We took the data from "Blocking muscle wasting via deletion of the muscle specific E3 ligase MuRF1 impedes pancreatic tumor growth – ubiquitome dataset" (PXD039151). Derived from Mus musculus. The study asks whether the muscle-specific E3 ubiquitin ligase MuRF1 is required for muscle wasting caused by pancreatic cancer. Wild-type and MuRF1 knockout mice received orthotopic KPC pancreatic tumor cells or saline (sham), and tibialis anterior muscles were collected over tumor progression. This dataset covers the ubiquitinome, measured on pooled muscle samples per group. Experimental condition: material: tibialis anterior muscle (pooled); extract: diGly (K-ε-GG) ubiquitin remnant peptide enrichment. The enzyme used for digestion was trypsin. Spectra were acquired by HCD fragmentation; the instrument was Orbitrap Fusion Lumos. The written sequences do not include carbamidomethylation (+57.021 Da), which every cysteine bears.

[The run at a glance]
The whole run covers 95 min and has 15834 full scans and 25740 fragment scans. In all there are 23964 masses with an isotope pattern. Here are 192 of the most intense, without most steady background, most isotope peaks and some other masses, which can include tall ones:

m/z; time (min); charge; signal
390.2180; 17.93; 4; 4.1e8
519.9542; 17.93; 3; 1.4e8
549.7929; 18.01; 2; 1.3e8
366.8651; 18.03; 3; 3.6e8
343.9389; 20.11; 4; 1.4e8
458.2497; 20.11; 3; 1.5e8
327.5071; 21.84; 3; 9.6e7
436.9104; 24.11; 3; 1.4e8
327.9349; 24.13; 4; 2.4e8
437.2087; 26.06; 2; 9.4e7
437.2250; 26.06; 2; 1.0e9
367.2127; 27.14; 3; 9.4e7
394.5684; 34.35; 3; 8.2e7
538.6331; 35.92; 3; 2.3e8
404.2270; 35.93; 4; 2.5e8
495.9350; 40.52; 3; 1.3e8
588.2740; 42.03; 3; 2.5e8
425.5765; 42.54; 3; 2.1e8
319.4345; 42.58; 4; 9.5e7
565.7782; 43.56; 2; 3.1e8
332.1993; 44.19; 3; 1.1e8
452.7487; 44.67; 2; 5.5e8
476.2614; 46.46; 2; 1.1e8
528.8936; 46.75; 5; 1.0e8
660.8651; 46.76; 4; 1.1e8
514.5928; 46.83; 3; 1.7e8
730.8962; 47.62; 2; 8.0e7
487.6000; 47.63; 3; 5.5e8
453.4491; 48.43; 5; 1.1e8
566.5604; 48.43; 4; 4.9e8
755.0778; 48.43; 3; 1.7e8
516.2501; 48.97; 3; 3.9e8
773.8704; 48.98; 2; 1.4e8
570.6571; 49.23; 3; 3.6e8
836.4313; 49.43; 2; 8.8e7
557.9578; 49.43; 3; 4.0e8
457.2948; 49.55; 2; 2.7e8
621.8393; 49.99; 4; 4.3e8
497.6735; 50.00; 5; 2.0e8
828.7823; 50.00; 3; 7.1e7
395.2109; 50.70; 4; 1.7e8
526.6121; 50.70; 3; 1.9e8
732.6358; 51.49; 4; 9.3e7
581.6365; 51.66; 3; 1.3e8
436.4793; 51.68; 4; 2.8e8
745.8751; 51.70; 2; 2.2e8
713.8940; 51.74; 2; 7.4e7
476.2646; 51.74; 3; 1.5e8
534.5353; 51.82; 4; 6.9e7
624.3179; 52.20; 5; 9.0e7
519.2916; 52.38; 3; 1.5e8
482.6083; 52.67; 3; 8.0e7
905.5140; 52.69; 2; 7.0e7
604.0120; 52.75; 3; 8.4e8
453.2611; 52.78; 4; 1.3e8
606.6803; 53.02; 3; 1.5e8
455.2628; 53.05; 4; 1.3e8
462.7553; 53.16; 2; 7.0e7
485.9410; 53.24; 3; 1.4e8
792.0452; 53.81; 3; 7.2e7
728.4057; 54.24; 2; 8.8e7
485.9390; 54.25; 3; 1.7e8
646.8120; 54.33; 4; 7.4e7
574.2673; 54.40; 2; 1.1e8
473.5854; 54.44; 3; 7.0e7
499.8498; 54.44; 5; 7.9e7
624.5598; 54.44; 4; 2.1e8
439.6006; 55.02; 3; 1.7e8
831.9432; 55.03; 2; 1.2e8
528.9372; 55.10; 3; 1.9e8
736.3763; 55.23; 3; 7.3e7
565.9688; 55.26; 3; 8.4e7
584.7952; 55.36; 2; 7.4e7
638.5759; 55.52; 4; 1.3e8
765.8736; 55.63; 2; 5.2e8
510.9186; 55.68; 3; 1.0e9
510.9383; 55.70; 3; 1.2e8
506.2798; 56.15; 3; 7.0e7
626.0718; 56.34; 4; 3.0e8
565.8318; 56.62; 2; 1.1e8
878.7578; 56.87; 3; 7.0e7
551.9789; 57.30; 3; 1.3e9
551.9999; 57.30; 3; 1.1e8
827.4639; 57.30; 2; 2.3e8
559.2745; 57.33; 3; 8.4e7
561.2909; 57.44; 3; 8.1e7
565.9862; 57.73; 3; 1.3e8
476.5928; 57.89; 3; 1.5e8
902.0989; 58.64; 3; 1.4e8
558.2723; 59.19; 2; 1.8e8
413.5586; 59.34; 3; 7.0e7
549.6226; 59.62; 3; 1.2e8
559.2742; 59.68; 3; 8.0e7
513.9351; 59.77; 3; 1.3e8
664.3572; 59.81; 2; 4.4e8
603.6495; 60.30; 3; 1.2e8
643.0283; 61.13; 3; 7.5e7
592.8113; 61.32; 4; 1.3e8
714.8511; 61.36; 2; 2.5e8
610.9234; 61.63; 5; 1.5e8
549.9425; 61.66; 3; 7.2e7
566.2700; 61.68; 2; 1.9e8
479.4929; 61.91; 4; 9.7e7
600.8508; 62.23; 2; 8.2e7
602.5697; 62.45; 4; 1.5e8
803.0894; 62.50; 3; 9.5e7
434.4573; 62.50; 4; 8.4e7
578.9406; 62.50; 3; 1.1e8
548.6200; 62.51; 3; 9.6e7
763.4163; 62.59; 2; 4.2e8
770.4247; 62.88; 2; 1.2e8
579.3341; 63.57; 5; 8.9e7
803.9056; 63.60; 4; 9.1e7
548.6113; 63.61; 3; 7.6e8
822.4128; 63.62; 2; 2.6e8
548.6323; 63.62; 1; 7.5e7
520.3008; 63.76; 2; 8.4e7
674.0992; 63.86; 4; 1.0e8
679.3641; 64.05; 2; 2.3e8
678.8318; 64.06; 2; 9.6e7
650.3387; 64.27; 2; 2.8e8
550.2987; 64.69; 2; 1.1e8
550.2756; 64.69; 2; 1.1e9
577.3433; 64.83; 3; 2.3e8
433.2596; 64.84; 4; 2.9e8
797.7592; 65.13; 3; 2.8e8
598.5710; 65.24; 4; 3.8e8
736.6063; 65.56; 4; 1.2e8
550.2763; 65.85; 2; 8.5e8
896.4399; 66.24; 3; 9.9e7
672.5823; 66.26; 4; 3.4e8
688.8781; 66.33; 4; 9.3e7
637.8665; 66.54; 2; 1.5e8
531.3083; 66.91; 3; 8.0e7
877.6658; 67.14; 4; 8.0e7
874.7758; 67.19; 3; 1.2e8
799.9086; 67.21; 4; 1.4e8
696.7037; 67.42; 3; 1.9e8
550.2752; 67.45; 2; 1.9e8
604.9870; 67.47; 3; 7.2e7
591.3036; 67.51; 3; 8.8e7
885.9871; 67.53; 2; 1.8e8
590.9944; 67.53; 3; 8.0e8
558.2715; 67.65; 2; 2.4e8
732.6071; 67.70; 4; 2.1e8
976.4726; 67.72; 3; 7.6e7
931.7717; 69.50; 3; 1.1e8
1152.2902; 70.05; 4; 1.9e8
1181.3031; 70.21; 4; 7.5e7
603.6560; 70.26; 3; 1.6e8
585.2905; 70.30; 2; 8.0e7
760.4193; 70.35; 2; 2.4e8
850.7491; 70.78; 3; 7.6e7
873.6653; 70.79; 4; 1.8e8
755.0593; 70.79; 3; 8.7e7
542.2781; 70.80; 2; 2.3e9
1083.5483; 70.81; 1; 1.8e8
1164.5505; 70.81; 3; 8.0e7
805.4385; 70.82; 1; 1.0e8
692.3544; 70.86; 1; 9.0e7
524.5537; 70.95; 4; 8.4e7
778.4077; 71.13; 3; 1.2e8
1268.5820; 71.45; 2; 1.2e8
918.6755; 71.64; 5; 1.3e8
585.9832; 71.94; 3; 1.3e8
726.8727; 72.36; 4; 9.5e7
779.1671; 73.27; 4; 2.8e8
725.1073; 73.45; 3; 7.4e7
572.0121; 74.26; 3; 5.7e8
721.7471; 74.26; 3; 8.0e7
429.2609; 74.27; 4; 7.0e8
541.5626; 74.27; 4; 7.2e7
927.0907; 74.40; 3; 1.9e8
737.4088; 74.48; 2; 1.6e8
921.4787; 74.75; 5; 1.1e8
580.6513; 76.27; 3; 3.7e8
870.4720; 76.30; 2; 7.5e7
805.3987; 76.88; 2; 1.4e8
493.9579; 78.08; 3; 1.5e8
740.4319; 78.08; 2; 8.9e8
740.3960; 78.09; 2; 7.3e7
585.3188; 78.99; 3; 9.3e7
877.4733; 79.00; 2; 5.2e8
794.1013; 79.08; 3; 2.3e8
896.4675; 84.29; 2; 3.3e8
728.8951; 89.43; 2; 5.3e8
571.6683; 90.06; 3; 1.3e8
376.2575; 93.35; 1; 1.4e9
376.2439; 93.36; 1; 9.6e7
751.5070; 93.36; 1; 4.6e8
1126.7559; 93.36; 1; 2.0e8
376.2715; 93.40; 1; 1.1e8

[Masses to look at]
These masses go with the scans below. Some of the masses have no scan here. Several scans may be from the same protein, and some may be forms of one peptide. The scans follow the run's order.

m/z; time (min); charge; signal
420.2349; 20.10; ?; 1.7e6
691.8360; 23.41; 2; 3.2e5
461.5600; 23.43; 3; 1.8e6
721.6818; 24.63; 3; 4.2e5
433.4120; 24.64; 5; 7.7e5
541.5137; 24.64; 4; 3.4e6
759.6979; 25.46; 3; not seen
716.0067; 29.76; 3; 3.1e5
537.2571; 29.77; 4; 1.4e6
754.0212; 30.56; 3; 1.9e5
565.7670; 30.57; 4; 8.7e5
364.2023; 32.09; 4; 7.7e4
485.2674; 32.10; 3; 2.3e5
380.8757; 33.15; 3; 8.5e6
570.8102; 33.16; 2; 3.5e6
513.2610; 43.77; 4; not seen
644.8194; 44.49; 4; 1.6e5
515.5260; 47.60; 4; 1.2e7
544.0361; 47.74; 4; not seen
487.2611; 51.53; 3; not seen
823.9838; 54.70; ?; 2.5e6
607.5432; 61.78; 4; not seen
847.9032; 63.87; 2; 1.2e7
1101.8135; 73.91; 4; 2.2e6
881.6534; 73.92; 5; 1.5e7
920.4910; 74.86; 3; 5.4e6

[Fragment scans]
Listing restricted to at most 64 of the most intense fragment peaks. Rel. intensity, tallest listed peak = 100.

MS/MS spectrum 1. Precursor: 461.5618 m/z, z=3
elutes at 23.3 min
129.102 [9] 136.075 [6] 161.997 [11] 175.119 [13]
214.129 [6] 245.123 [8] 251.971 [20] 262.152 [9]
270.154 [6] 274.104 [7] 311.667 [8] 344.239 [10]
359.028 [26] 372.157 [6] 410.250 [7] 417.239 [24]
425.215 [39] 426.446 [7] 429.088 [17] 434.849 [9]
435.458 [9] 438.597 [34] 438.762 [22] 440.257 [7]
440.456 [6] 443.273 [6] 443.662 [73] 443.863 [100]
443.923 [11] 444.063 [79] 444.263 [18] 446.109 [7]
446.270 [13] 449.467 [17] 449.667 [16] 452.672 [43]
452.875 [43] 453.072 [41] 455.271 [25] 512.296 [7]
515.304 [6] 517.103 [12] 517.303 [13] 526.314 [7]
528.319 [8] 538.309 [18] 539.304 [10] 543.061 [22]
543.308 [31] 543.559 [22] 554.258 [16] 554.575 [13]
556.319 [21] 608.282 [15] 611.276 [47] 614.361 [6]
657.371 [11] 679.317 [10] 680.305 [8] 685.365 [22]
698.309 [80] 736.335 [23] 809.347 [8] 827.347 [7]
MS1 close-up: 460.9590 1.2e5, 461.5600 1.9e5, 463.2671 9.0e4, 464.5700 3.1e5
Candidate: GRLQTESGEYSR (prob. 0.99)
Peak labels: 175.119 y1 +R, 262.152 y2 +S, 425.215 y3 +Y, 554.258 y4 +E, 611.276 y5 +G, 698.309 y6 +S, 827.347 y7 +E, 214.129 b2 +GR, 455.271 b4 +LQ, 556.319 b5 +T, 685.365 b6 +E, 245.123 y2-NH3, 680.305 y6-H2O, 809.347 y7-H2O, 538.309 b5-H2O, 270.154 b5-NH3^2, 657.371 a6, 274.104 int(ESG), 136.075 immonium Y

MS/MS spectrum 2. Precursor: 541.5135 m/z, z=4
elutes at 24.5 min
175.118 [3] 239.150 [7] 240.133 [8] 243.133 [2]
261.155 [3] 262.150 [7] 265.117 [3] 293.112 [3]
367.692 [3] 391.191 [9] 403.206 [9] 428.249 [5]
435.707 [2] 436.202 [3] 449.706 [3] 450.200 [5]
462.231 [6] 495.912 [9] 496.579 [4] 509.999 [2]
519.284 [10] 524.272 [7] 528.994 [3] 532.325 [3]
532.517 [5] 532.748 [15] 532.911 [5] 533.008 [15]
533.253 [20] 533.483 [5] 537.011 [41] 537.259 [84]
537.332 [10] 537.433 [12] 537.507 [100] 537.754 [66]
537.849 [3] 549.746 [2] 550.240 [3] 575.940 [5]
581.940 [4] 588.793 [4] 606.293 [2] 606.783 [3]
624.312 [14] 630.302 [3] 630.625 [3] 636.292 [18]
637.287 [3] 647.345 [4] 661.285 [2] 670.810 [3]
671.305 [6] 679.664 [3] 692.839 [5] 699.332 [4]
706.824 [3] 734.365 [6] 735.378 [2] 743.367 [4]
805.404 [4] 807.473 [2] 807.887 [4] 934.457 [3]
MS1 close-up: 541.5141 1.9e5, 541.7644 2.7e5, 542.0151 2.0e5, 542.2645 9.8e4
Candidate: QKYEETHAELEASQKESR (prob. 0.99)
Peak labels: 175.118 y1 +R, 262.150 y2 +S, 391.191 y3 +E, 519.284 y4 +K, 647.345 y5 +Q, 734.365 y6 +S, 367.692 y6^2, 805.404 y7 +A, 403.206 y7^2, 934.457 y8 +E, 524.272 y9^2 +L, 588.793 y10^2 +E, 624.312 y11^2 +A, 692.839 y12^2 +H, 462.231 y12^3, 743.367 y13^2 +T, 495.912 y13^3, 807.887 y14^2 +E, 581.940 y15^3 +E, 636.292 y16^3 +Y, 239.150 b2-H2O, 240.133 b2-NH3, 661.285 b5-NH3, 449.706 b7-H2O^2, 450.200 b7-NH3^2, 549.746 b9-H2O^2, 550.240 b9-NH3^2, 606.293 b10-H2O^2, 606.783 b10-NH3^2, 670.810 b11-H2O^2, 671.305 b11-NH3^2, 706.824 b12-NH3^2, 537.011 prec-H2O^4, 537.259 prec-NH3^4, 243.133 int(EL), 265.117 int(YE-CO), 293.112 int(YE), 537.507 prec-NH3^4 M+1, 537.754 prec-NH3^4 M+2

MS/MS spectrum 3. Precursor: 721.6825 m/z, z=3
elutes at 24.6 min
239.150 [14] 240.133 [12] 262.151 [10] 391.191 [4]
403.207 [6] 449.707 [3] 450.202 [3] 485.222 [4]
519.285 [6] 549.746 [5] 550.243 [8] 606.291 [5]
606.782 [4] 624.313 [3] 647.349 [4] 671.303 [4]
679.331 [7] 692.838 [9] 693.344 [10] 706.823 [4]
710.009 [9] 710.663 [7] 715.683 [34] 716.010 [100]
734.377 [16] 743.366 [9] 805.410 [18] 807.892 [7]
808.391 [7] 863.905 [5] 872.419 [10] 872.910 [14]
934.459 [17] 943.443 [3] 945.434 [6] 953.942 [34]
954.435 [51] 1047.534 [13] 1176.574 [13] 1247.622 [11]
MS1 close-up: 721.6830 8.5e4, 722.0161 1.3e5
Same neutral mass as scan 2, at another charge and at about the same time. Shared peaks include that scan's y6, y7, y7^2, y8, y11^2, y12^2, y13^2 and y14^2.
Candidate: QKYEETHAELEASQKESR (prob. 0.99)
Peak labels: 262.151 y2 +SR, 391.191 y3 +E, 519.285 y4 +K, 647.349 y5 +Q, 734.377 y6 +S, 805.410 y7 +A, 403.207 y7^2, 934.459 y8 +E, 1047.534 y9 +L, 1176.574 y10 +E, 1247.622 y11 +A, 624.313 y11^2, 692.838 y12^2 +H, 743.366 y13^2 +T, 807.892 y14^2 +E, 872.419 y15^2 +E, 953.942 y16^2 +Y, 863.905 y15-NH3^2, 945.434 y16-NH3^2, 239.150 b2-H2O, 240.133 b2-NH3, 449.707 b7-H2O^2, 450.202 b7-NH3^2, 485.222 b8-H2O^2, 549.746 b9-H2O^2, 550.243 b9-NH3^2, 606.291 b10-H2O^2, 606.782 b10-NH3^2, 671.303 b11-NH3^2, 706.823 b12-NH3^2, 715.683 prec-H2O^3, 716.010 prec-NH3^3, 693.344 y12^2 M+1, 808.391 y14^2 M+1, 954.435 y16^2 M+1

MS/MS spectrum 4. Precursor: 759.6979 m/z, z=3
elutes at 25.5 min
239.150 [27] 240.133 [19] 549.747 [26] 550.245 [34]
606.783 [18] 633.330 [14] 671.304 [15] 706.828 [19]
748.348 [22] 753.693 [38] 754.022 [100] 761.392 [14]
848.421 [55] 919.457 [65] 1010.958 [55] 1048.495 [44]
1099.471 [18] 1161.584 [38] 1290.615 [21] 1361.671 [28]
Relative to scan 3, this peptide measures about 114.05 Da heavier. Shifted by that mass: scan 3's y4 to 633.330, y5 to 761.392, y6 to 848.421, y7 to 919.457, y8 to 1048.495.
Candidate: QKYEETHAELEASQK[GG]ESR (prob. 0.99)
Peak labels: 633.330 y4, 761.392 y5 +Q, 848.421 y6 +S, 919.457 y7 +A, 1048.495 y8 +E, 1161.584 y9 +L, 1290.615 y10 +E, 1361.671 y11 +A, 1010.958 y16^2, 239.150 b2-H2O, 240.133 b2-NH3, 1099.471 b9-NH3, 549.747 b9-H2O^2, 550.245 b9-NH3^2, 606.783 b10-NH3^2, 671.304 b11-NH3^2, 706.828 b12-NH3^2, 753.693 prec-H2O^3, 754.022 prec-NH3^3

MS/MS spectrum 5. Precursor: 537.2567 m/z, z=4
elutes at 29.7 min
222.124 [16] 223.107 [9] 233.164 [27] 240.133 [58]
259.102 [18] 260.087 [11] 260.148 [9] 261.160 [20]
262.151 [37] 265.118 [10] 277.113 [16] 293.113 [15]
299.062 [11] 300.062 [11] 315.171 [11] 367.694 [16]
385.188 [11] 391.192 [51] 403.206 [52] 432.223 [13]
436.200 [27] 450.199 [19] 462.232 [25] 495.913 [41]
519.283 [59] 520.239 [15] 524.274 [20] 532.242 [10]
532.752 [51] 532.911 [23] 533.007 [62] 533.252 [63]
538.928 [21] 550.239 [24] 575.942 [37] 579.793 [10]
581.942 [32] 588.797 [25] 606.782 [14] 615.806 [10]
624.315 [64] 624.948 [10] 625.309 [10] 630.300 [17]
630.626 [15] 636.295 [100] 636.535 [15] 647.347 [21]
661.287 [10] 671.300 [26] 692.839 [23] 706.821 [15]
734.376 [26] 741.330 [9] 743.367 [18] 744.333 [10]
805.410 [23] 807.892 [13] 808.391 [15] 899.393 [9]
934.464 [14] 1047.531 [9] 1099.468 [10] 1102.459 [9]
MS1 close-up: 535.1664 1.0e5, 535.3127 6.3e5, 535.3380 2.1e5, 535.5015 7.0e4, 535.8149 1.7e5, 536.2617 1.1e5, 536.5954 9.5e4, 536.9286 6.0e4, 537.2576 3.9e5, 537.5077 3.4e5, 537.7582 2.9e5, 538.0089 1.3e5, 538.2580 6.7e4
Against scan 2, this peptide measures about 17.03 Da lighter. Recurring here: scan 2's y11^2, y12^2, y12^3, y13^2, y13^3, y14^2, y15^3 and y16^3.
Candidate: [Gln->pyro-Glu]-QKYEETHAELEASQKESR (prob. 0.99)
Peak labels: 262.151 y2 +SR, 391.192 y3 +E, 519.283 y4 +K, 260.148 y4^2, 647.347 y5 +Q, 734.376 y6 +S, 367.694 y6^2, 805.410 y7 +A, 403.206 y7^2, 934.464 y8 +E, 1047.531 y9 +L, 524.274 y9^2, 588.797 y10^2 +E, 624.315 y11^2 +A, 692.839 y12^2 +H, 462.232 y12^3, 743.367 y13^2 +T, 495.913 y13^3, 807.892 y14^2 +E, 538.928 y14^3, 581.942 y15^3 +E, 636.295 y16^3 +Y, 240.133 b2 +[Gln->pyro-Glu]-QK, 532.242 b4 +YE, 661.287 b5 +E, 899.393 b7 +TH, 450.199 b7^2, 1099.468 b9 +AE, 550.239 b9^2, 606.782 b10^2 +L, 671.300 b11^2 +E, 706.821 b12^2 +A, 315.171 y5-H2O^2, 579.793 y10-H2O^2, 615.806 y11-NH3^2, 222.124 b2-H2O, 223.107 b2-NH3, 385.188 b3-H2O, 741.330 b13-H2O^2, 532.752 prec-H2O^4, 533.007 prec-NH3^4, 265.118 int(YE-CO), 293.113 int(YE), 808.391 y14^2 M+1

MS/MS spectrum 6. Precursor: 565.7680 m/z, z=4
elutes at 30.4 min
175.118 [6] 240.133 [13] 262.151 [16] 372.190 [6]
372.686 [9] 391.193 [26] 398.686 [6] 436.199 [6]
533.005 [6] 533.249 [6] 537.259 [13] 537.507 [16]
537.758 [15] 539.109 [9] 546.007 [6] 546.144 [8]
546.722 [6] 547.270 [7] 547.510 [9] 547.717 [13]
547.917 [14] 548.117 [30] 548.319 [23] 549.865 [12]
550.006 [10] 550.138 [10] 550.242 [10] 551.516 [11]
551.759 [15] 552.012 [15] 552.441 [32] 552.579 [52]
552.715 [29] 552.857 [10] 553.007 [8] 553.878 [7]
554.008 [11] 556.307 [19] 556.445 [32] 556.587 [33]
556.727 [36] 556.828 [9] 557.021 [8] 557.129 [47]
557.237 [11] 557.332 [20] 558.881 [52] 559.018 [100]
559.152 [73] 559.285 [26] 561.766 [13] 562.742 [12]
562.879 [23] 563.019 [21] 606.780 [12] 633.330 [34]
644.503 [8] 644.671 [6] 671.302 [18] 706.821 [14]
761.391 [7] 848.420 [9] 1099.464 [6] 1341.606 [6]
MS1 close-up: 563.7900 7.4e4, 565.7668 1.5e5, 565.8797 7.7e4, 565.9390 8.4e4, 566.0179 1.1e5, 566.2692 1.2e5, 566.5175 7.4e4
Against scan 4, this peptide measures about 17.03 Da lighter. Shared peaks include that scan's y4, y5 and y6.
Candidate: [Gln->pyro-Glu]-QKYEETHAELEASQK[GG]ESR (prob. 0.99)
Peak labels: 175.118 y1 +R, 262.151 y2 +S, 391.193 y3 +E, 633.330 y4 +K[GG], 761.391 y5 +Q, 848.420 y6 +S, 240.133 b2 +[Gln->pyro-Glu]-QK, 1099.464 b9, 550.242 b9^2, 606.780 b10^2 +L, 1341.606 b11 +E, 671.302 b11^2, 706.821 b12^2 +A, 372.190 y5-H2O^2, 372.686 y5-NH3^2

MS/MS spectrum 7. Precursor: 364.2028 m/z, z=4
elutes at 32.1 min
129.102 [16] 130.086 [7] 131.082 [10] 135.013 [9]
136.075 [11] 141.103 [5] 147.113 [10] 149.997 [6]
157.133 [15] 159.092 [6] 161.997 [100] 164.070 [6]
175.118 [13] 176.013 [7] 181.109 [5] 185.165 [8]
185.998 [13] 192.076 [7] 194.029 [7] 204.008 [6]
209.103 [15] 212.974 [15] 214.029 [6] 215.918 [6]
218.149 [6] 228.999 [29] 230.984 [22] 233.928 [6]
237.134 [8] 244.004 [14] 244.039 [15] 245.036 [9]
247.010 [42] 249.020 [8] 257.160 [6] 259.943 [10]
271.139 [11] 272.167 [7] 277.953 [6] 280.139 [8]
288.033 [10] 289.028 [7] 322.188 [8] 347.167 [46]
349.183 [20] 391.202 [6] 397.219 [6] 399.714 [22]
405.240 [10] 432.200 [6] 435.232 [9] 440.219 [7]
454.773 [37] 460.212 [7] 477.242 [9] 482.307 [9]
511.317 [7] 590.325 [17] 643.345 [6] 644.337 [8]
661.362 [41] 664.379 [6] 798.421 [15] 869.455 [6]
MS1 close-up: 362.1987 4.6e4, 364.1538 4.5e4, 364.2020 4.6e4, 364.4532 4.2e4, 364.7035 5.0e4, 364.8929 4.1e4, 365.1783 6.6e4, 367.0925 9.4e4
Candidate: AK[GG]SALAHALQSSR (prob. 0.99)
Peak labels: 175.118 y1 +R, 349.183 y3 +SS, 477.242 y4 +Q, 590.325 y5 +L, 661.362 y6 +A, 798.421 y7 +H, 399.714 y7^2, 869.455 y8 +A, 435.232 y8^2, 397.219 b7^2, 460.212 y4-NH3, 643.345 y6-H2O, 644.337 y6-NH3, 391.202 y7-NH3^2, 280.139 int(AHA), 322.188 int(LAH)

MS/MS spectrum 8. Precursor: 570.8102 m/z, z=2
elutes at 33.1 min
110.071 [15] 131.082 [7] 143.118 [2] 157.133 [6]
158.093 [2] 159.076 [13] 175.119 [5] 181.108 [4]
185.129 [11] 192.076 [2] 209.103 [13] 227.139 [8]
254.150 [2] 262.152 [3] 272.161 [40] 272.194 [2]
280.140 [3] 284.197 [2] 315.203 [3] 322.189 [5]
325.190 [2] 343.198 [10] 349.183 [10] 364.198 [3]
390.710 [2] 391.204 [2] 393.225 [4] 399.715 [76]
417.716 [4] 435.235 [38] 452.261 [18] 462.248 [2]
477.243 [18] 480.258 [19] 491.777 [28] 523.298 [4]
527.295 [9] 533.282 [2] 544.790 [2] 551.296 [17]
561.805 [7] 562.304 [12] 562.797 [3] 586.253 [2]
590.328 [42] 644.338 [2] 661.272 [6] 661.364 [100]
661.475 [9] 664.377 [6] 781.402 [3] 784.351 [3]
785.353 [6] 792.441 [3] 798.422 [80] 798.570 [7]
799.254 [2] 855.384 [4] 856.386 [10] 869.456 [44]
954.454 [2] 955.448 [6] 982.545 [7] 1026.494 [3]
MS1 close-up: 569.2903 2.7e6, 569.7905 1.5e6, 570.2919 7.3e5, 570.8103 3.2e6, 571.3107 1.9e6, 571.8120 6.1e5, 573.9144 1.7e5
Relative to scan 7, this peptide measures about 313.18 Da lighter. Shared peaks include scan 7's y3, y4, y5, y6, y7, y7^2, y8 and y8^2.
Candidate: SALAHALQSSR (prob. 0.99)
Peak labels: 175.119 y1 +R, 262.152 y2 +S, 349.183 y3 +S, 477.243 y4 +Q, 590.328 y5 +L, 661.364 y6 +A, 798.422 y7 +H, 399.715 y7^2, 869.456 y8 +A, 435.235 y8^2, 982.545 y9 +L, 491.777 y9^2, 527.295 y10^2 +A, 159.076 b2 +SA, 272.161 b3 +L, 343.198 b4 +A, 480.258 b5 +H, 551.296 b6 +A, 664.377 b7 +L, 792.441 b8 +Q, 158.093 y1-NH3, 644.338 y6-NH3, 781.402 y7-NH3, 390.710 y7-H2O^2, 391.204 y7-NH3^2, 254.150 b3-H2O, 325.190 b4-H2O, 462.248 b5-H2O, 533.282 b6-H2O, 131.082 a2, 315.203 a4, 452.261 a5, 523.298 a6, 561.805 prec-H2O^2, 562.304 prec-NH3^2, 157.133 int(AL-CO), 181.108 int(AH-CO), 185.129 int(AL), 209.103 int(AH), 280.140 int(AHA), 322.189 int(LAH), 393.225 int(ALAH), 110.071 immonium H

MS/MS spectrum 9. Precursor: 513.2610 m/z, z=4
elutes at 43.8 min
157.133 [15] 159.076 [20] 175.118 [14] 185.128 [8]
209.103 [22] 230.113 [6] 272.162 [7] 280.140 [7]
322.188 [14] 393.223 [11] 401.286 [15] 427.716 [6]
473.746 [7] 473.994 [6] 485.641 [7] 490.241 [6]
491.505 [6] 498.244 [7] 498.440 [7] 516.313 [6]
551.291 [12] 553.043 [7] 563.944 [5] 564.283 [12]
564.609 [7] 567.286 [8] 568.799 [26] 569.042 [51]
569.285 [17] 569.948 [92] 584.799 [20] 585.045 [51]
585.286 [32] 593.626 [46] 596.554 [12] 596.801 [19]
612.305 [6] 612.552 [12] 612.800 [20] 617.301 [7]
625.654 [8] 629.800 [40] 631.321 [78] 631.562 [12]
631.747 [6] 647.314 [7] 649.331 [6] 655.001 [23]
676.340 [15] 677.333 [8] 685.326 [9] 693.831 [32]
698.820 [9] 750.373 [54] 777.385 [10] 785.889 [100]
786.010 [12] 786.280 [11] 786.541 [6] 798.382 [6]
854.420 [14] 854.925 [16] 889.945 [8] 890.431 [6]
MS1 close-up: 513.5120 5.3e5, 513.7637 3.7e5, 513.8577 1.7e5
Relative to scan 8, this peptide measures about 909.41 Da heavier. Recurring here: scan 8's b2, b3, b6 and y1. Moved by the same mass, divided by the ion's charge: that scan's y7^2 to 854.420 (y14^2 here), y8^2 to 889.945 (y15^2 here).
Candidate: SALAHALQSSRHDCDLLR (prob. 0.99)
Peak labels: 175.118 y1 +R, 401.286 y3 +LL, 516.313 y4 +D, 676.340 y5 +C, 629.800 y10^2, 693.831 y11^2 +Q, 750.373 y12^2 +L, 785.889 y13^2 +A, 854.420 y14^2 +H, 569.948 y14^3, 889.945 y15^2 +A, 593.626 y15^3, 631.321 y16^3 +L, 473.746 y16^4, 655.001 y17^3 +A, 491.505 y17^4, 159.076 b2 +SA, 272.162 b3 +L, 551.291 b6 +AHA, 157.133 int(AL-CO), 185.128 int(AL), 209.103 int(AH), 280.140 int(AHA), 322.188 int(LAH), 393.223 int(ALAH), 473.994 y16^4 M+1, 854.925 y14^2 M+1

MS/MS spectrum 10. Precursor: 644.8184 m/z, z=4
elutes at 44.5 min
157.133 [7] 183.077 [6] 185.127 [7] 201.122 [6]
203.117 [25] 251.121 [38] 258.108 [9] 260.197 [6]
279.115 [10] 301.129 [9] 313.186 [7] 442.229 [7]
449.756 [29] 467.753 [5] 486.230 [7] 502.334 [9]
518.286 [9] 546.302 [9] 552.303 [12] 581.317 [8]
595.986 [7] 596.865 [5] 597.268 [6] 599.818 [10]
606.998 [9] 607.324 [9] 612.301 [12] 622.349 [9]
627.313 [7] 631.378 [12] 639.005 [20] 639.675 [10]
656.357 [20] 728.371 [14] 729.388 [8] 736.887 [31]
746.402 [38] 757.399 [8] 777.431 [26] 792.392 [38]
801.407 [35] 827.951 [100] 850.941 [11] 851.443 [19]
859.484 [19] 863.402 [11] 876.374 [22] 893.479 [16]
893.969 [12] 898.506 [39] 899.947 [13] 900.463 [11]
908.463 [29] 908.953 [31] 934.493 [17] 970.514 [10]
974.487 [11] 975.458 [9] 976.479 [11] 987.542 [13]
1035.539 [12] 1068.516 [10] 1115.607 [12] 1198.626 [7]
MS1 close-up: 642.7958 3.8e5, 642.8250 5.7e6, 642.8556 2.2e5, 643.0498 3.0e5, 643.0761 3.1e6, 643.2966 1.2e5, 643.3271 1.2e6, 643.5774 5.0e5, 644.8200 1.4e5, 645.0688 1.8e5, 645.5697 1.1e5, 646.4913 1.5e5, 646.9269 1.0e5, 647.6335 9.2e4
Candidate: LAQESTMDVENDKQQLDEK[GG]LK (prob. 0.98)
Peak labels: 260.197 y2 +LK, 502.334 y3 +K[GG], 631.378 y4 +E, 746.402 y5 +D, 859.484 y6 +L, 987.542 y7 +Q, 1115.607 y8 +Q, 622.349 y9^2 +K, 736.887 y11^2 +ND, 801.407 y12^2 +E, 850.941 y13^2 +V, 908.463 y14^2 +D, 185.127 b2 +LA, 313.186 b3 +Q, 442.229 b4 +E, 876.374 b8, 970.514 y7-NH3, 728.371 y11-NH3^2, 899.947 y14-NH3^2, 612.301 b6-H2O, 157.133 a2, 486.230 int(NDKQ), 851.443 y13^2 M+1

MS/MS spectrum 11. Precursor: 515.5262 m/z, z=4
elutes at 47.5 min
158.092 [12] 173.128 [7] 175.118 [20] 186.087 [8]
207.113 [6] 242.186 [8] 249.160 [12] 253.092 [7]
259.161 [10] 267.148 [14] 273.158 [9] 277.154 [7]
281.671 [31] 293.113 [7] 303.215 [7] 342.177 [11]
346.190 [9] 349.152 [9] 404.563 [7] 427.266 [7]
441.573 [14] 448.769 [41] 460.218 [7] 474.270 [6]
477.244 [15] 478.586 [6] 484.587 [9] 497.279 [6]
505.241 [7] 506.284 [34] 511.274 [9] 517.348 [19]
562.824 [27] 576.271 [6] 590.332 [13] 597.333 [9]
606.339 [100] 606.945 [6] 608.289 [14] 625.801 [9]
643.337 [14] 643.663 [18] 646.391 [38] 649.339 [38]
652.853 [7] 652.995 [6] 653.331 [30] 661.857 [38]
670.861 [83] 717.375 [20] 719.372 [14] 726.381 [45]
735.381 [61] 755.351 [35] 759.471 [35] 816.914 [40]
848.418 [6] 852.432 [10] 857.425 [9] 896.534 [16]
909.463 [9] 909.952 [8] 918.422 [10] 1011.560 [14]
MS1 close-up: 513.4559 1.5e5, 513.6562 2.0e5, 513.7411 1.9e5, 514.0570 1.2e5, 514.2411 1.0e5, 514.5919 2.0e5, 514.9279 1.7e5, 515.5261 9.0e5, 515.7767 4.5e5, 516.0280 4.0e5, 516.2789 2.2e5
Candidate: IKNAYEESLDHLETLKR (prob. 0.99)
Peak labels: 175.118 y1 +R, 303.215 y2 +K, 517.348 y4 +TL, 646.391 y5 +E, 759.471 y6 +L, 896.534 y7 +H, 448.769 y7^2, 1011.560 y8 +D, 506.284 y8^2, 562.824 y9^2 +L, 606.339 y10^2 +S, 404.563 y10^3, 670.861 y11^2 +E, 735.381 y12^2 +E, 816.914 y13^2 +Y, 852.432 y14^2 +A, 909.463 y15^2 +N, 649.339 y16^3 +K, 242.186 b2 +IK, 427.266 b4 +NA, 590.332 b5 +Y, 719.372 b6 +E, 848.418 b7 +E, 158.092 y1-NH3, 497.279 y8-H2O^2, 597.333 y10-H2O^2, 661.857 y11-H2O^2, 726.381 y12-H2O^2, 918.422 b8-NH3, 511.274 prec-NH3^4, 186.087 int(NA), 253.092 int(DH), 293.113 int(YE), 349.152 int(NAY), 477.244 int(KNAY)

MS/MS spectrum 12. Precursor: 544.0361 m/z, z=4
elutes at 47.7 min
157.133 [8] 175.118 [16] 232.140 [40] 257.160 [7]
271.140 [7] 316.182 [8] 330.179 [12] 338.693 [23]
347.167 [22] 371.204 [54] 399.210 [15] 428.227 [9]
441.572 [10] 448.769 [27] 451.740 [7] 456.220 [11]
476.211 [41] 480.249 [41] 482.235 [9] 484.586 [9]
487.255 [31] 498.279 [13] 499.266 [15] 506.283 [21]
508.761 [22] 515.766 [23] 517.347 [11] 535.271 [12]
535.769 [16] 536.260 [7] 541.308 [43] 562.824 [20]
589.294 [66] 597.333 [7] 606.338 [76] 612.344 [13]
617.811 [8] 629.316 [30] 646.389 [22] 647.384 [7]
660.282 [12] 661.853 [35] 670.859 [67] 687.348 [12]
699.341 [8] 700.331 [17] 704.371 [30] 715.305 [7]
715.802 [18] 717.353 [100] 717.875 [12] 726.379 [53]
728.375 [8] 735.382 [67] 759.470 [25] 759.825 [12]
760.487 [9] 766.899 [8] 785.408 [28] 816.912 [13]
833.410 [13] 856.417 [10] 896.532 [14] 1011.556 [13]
Compared with scan 11, this peptide measures about 114.04 Da heavier. The peaks in common include that scan's y7^2, y8, y8^2, y9^2, y10^2, y11^2, y12^2 and y13^2. Shifted by that mass, divided by the ion's charge: scan 11's b4 to 541.308, b5 to 704.371, b6 to 833.410, y16^3 to 687.348.
Candidate: IK[GG]NAYEESLDHLETLKR (prob. 0.99)
Peak labels: 175.118 y1 +R, 517.347 y4 +TLK, 646.389 y5 +E, 759.470 y6 +L, 896.532 y7 +H, 448.769 y7^2, 1011.556 y8 +D, 506.283 y8^2, 562.824 y9^2 +L, 606.338 y10^2 +S, 670.859 y11^2 +E, 735.382 y12^2 +E, 816.912 y13^2 +Y, 687.348 y16^3 +K[GG]NA, 515.766 y16^4, 541.308 b4, 704.371 b5 +Y, 833.410 b6 +E, 597.333 y10-H2O^2, 661.853 y11-H2O^2, 726.379 y12-H2O^2, 428.227 int(K[GG]NA)

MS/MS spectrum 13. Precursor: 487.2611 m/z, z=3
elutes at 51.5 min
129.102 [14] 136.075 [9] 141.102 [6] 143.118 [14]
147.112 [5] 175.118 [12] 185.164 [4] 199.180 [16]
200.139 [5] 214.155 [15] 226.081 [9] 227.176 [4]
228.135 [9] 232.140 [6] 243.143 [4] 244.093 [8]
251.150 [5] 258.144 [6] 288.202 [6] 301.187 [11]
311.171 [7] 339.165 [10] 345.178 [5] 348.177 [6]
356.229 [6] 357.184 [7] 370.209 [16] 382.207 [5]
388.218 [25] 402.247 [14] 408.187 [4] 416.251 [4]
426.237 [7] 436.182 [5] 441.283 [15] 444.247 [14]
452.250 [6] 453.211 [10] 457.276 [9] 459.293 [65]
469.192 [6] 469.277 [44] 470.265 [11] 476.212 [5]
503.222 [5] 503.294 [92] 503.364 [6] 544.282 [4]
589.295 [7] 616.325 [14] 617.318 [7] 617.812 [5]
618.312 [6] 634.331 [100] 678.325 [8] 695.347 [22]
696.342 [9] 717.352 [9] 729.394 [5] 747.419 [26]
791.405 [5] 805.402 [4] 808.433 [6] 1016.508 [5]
Candidate: ENLNK[GG]LMTNLR (prob. 0.99)
Peak labels: 175.118 y1 +R, 288.202 y2 +L, 402.247 y3 +N, 503.294 y4 +T, 634.331 y5 +M, 747.419 y6 +L, 444.247 y10^3, 244.093 b2 +EN, 357.184 b3 +L, 243.143 y4-H2O^2, 616.325 y5-H2O, 617.318 y5-NH3, 729.394 y6-H2O, 226.081 b2-H2O, 339.165 b3-H2O, 453.211 b4-H2O, 695.347 b5-H2O, 696.342 b5-NH3, 348.177 b5-H2O^2, 808.433 b6-H2O, 200.139 int(NL-CO), 228.135 int(NL), 356.229 int(K[GG]L)

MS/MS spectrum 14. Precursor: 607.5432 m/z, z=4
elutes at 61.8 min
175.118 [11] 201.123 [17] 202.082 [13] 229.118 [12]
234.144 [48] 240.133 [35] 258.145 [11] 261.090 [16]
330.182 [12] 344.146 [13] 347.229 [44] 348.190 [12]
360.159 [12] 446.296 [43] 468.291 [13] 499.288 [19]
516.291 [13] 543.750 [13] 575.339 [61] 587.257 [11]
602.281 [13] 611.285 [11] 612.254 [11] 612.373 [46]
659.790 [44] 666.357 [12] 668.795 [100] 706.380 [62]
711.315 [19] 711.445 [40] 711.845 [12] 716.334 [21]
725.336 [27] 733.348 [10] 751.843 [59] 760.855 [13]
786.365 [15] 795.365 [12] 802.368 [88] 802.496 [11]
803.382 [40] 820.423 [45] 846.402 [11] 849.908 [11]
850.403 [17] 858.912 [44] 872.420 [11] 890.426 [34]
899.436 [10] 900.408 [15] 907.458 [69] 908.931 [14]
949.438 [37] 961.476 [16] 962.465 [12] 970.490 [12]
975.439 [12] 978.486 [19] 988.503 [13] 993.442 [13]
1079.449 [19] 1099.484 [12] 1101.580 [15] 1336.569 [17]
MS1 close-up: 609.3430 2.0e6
Candidate: EKSEMKMEIDDLASNMEVISK (prob. 0.99)
Peak labels: 234.144 y2 +SK, 347.229 y3 +I, 446.296 y4 +V, 575.339 y5 +E, 706.380 y6 +M, 820.423 y7 +N, 907.458 y8 +S, 978.486 y9 +A, 258.145 b2 +EK, 733.348 b6, 993.442 b8 +ME, 611.285 b10^2 +ID, 1336.569 b11 +D, 668.795 b11^2, 725.336 b12^2 +L, 760.855 b13^2 +A, 803.382 y7-NH3, 890.426 y8-NH3, 961.476 y9-NH3, 240.133 b2-H2O, 587.257 b5-H2O, 716.334 b6-NH3, 846.402 b7-H2O, 975.439 b8-H2O, 602.281 b10-H2O^2, 659.790 b11-H2O^2, 751.843 b13-H2O^2, 795.365 b14-H2O^2, 201.123 int(IS), 202.082 int(SN), 229.118 int(ID), 261.090 int(EM), 344.146 int(IDD), 360.159 int(MEV)

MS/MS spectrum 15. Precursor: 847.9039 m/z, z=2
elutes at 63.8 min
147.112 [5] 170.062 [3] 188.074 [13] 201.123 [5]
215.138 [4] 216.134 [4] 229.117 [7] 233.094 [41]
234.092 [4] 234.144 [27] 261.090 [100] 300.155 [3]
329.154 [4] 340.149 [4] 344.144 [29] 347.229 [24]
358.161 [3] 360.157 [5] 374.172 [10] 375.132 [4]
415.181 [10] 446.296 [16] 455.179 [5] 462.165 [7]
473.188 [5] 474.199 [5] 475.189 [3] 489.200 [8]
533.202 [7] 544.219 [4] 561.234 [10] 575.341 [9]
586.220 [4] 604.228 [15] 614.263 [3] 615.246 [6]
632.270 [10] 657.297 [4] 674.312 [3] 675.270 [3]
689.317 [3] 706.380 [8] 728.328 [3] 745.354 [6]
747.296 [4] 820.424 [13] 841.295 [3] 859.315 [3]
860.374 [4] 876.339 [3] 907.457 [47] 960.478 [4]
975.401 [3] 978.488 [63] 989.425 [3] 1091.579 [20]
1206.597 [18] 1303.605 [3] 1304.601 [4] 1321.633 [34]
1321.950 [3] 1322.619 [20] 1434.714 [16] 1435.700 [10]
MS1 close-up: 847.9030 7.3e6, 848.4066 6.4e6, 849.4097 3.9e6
Relative to scan 14, this peptide measures about 732.35 Da lighter. Shared peaks include that scan's y2, y3, y4, y5, y6, y7, y8 and y9. Shifted by that mass: that scan's b8 to 261.090 (b2 here), b11 to 604.228 (b5 here).
Candidate: MEIDDLASNMEVISK (prob. 0.99)
Peak labels: 147.112 y1 +K, 234.144 y2 +S, 347.229 y3 +I, 446.296 y4 +V, 575.341 y5 +E, 706.380 y6 +M, 820.424 y7 +N, 907.457 y8 +S, 978.488 y9 +A, 1091.579 y10 +L, 1206.597 y11 +D, 1321.633 y12 +D, 1434.714 y13 +I, 261.090 b2 +ME, 374.172 b3 +I, 489.200 b4 +D, 604.228 b5 +D, 989.425 b9, 216.134 y2-H2O, 960.478 y9-H2O, 1303.605 y12-H2O, 1304.601 y12-NH3, 586.220 b5-H2O, 233.094 a2, 201.123 int(IS), 229.117 int(ID), 300.155 int(DLA), 340.149 int(EID-H2O), 344.144 int(IDD), 358.161 int(EID), 360.157 int(MEV), 375.132 int(NME), 415.181 int(DDLA), 462.165 int(SNME), 473.188 int(EIDD), 474.199 int(NMEV)

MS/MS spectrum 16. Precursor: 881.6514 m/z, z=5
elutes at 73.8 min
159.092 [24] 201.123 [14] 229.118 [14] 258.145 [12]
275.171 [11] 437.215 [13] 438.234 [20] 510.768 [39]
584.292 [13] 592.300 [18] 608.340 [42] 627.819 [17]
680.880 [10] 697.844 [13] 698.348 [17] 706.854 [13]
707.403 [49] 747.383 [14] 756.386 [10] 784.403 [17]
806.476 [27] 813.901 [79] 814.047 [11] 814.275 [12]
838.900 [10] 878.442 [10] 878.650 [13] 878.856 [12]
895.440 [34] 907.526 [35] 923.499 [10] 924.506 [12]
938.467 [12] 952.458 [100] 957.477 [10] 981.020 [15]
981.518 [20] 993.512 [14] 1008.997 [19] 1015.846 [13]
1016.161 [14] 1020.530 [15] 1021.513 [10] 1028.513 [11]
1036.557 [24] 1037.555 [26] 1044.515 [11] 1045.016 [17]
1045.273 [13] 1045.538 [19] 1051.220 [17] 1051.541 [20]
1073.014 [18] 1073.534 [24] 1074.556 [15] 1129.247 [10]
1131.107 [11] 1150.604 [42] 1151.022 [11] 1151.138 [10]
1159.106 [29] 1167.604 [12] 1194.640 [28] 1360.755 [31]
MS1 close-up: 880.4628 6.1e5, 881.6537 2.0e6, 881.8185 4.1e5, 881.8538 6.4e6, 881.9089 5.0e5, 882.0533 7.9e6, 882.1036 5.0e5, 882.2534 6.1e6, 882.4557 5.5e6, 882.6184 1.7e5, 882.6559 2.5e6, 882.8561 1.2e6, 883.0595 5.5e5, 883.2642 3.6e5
Candidate: VEAHFSLVHYAGTVDYNIAGWLDKNKDPLNETVVGLYQK (prob. 0.99)
Peak labels: 275.171 y2 +QK, 438.234 y3 +Y, 608.340 y5 +GL, 707.403 y6 +V, 806.476 y7 +V, 907.526 y8 +T, 1036.557 y9 +E, 1150.604 y10 +N, 1360.755 y12 +PL, 680.880 y12^2, 923.499 y16^2, 981.020 y17^2 +D, 1037.555 y18^2 +L, 1159.106 y20^2 +GW, 1194.640 y21^2 +A, 1074.556 y29^3, 229.118 b2 +VE, 437.215 b4 +AH, 584.292 b5 +F, 784.403 b7 +SL, 1020.530 b9 +VH, 510.768 b9^2, 592.300 b10^2 +Y, 627.819 b11^2 +A, 706.854 b13^2 +GT, 756.386 b14^2 +V, 813.901 b15^2 +D, 895.440 b16^2 +Y, 952.458 b17^2 +N, 1008.997 b18^2 +I, 1044.515 b19^2 +A, 1073.014 b20^2 +G, 258.145 y2-NH3, 697.844 b13-H2O^2, 747.383 b14-H2O^2, 201.123 a2, 159.092 immonium W, 698.348 b13-H2O^2 M+1, 981.518 y17^2 M+1, 1045.016 b19^2 M+1

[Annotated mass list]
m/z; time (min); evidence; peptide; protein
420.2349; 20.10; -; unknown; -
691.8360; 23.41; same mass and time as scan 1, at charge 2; GRLQTESGEYSR; Myh1
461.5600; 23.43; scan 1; GRLQTESGEYSR; Myh1
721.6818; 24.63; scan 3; QKYEETHAELEASQKESR; Myh1
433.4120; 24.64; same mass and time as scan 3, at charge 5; QKYEETHAELEASQKESR; Myh1
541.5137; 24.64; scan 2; QKYEETHAELEASQKESR; Myh1
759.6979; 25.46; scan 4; QKYEETHAELEASQK[GG]ESR; Myh1
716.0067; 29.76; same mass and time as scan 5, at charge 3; [Gln->pyro-Glu]-QKYEETHAELEASQKESR; Myh1
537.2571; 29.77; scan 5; [Gln->pyro-Glu]-QKYEETHAELEASQKESR; Myh1
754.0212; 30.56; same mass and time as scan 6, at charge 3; [Gln->pyro-Glu]-QKYEETHAELEASQK[GG]ESR; Myh1
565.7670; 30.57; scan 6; [Gln->pyro-Glu]-QKYEETHAELEASQK[GG]ESR; Myh1
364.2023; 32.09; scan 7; AK[GG]SALAHALQSSR; Myh1
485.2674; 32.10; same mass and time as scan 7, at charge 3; AK[GG]SALAHALQSSR; Myh1
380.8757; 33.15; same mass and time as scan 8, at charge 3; SALAHALQSSR; Myh1
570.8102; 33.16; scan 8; SALAHALQSSR; Myh1
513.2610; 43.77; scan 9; SALAHALQSSRHDCDLLR; Myh1
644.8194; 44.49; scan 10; LAQESTMDVENDKQQLDEK[GG]LK; Myh1
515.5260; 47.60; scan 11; IKNAYEESLDHLETLKR; Myh1
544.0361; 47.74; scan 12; IK[GG]NAYEESLDHLETLKR; Myh1
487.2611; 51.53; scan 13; ENLNK[GG]LMTNLR; Myh1 (or a close relative)
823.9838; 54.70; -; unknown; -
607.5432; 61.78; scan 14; EKSEMKMEIDDLASNMEVISK; Myh1
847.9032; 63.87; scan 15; MEIDDLASNMEVISK; Myh1
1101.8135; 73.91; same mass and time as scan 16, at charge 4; VEAHFSLVHYAGTVDYNIAGWLDKNKDPLNETVVGLYQK; Myh1
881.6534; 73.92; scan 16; VEAHFSLVHYAGTVDYNIAGWLDKNKDPLNETVVGLYQK; Myh1
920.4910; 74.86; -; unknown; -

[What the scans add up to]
- Scans 1, 2, 3, 4, 5, 6, 7, 8, 9, 10, 11, 12, 13, 14, 15 and 16: 11 peptides of Myosin-1 (Myh1, Q5SX40). These scans cover residues 576-614, 660-670, 1068-1088, 1227-1247, 1285-1296, 1332-1351, 1465-1482 and 1491-1507 of its 1942 residues. 1 of the peptides could also come from a close relative.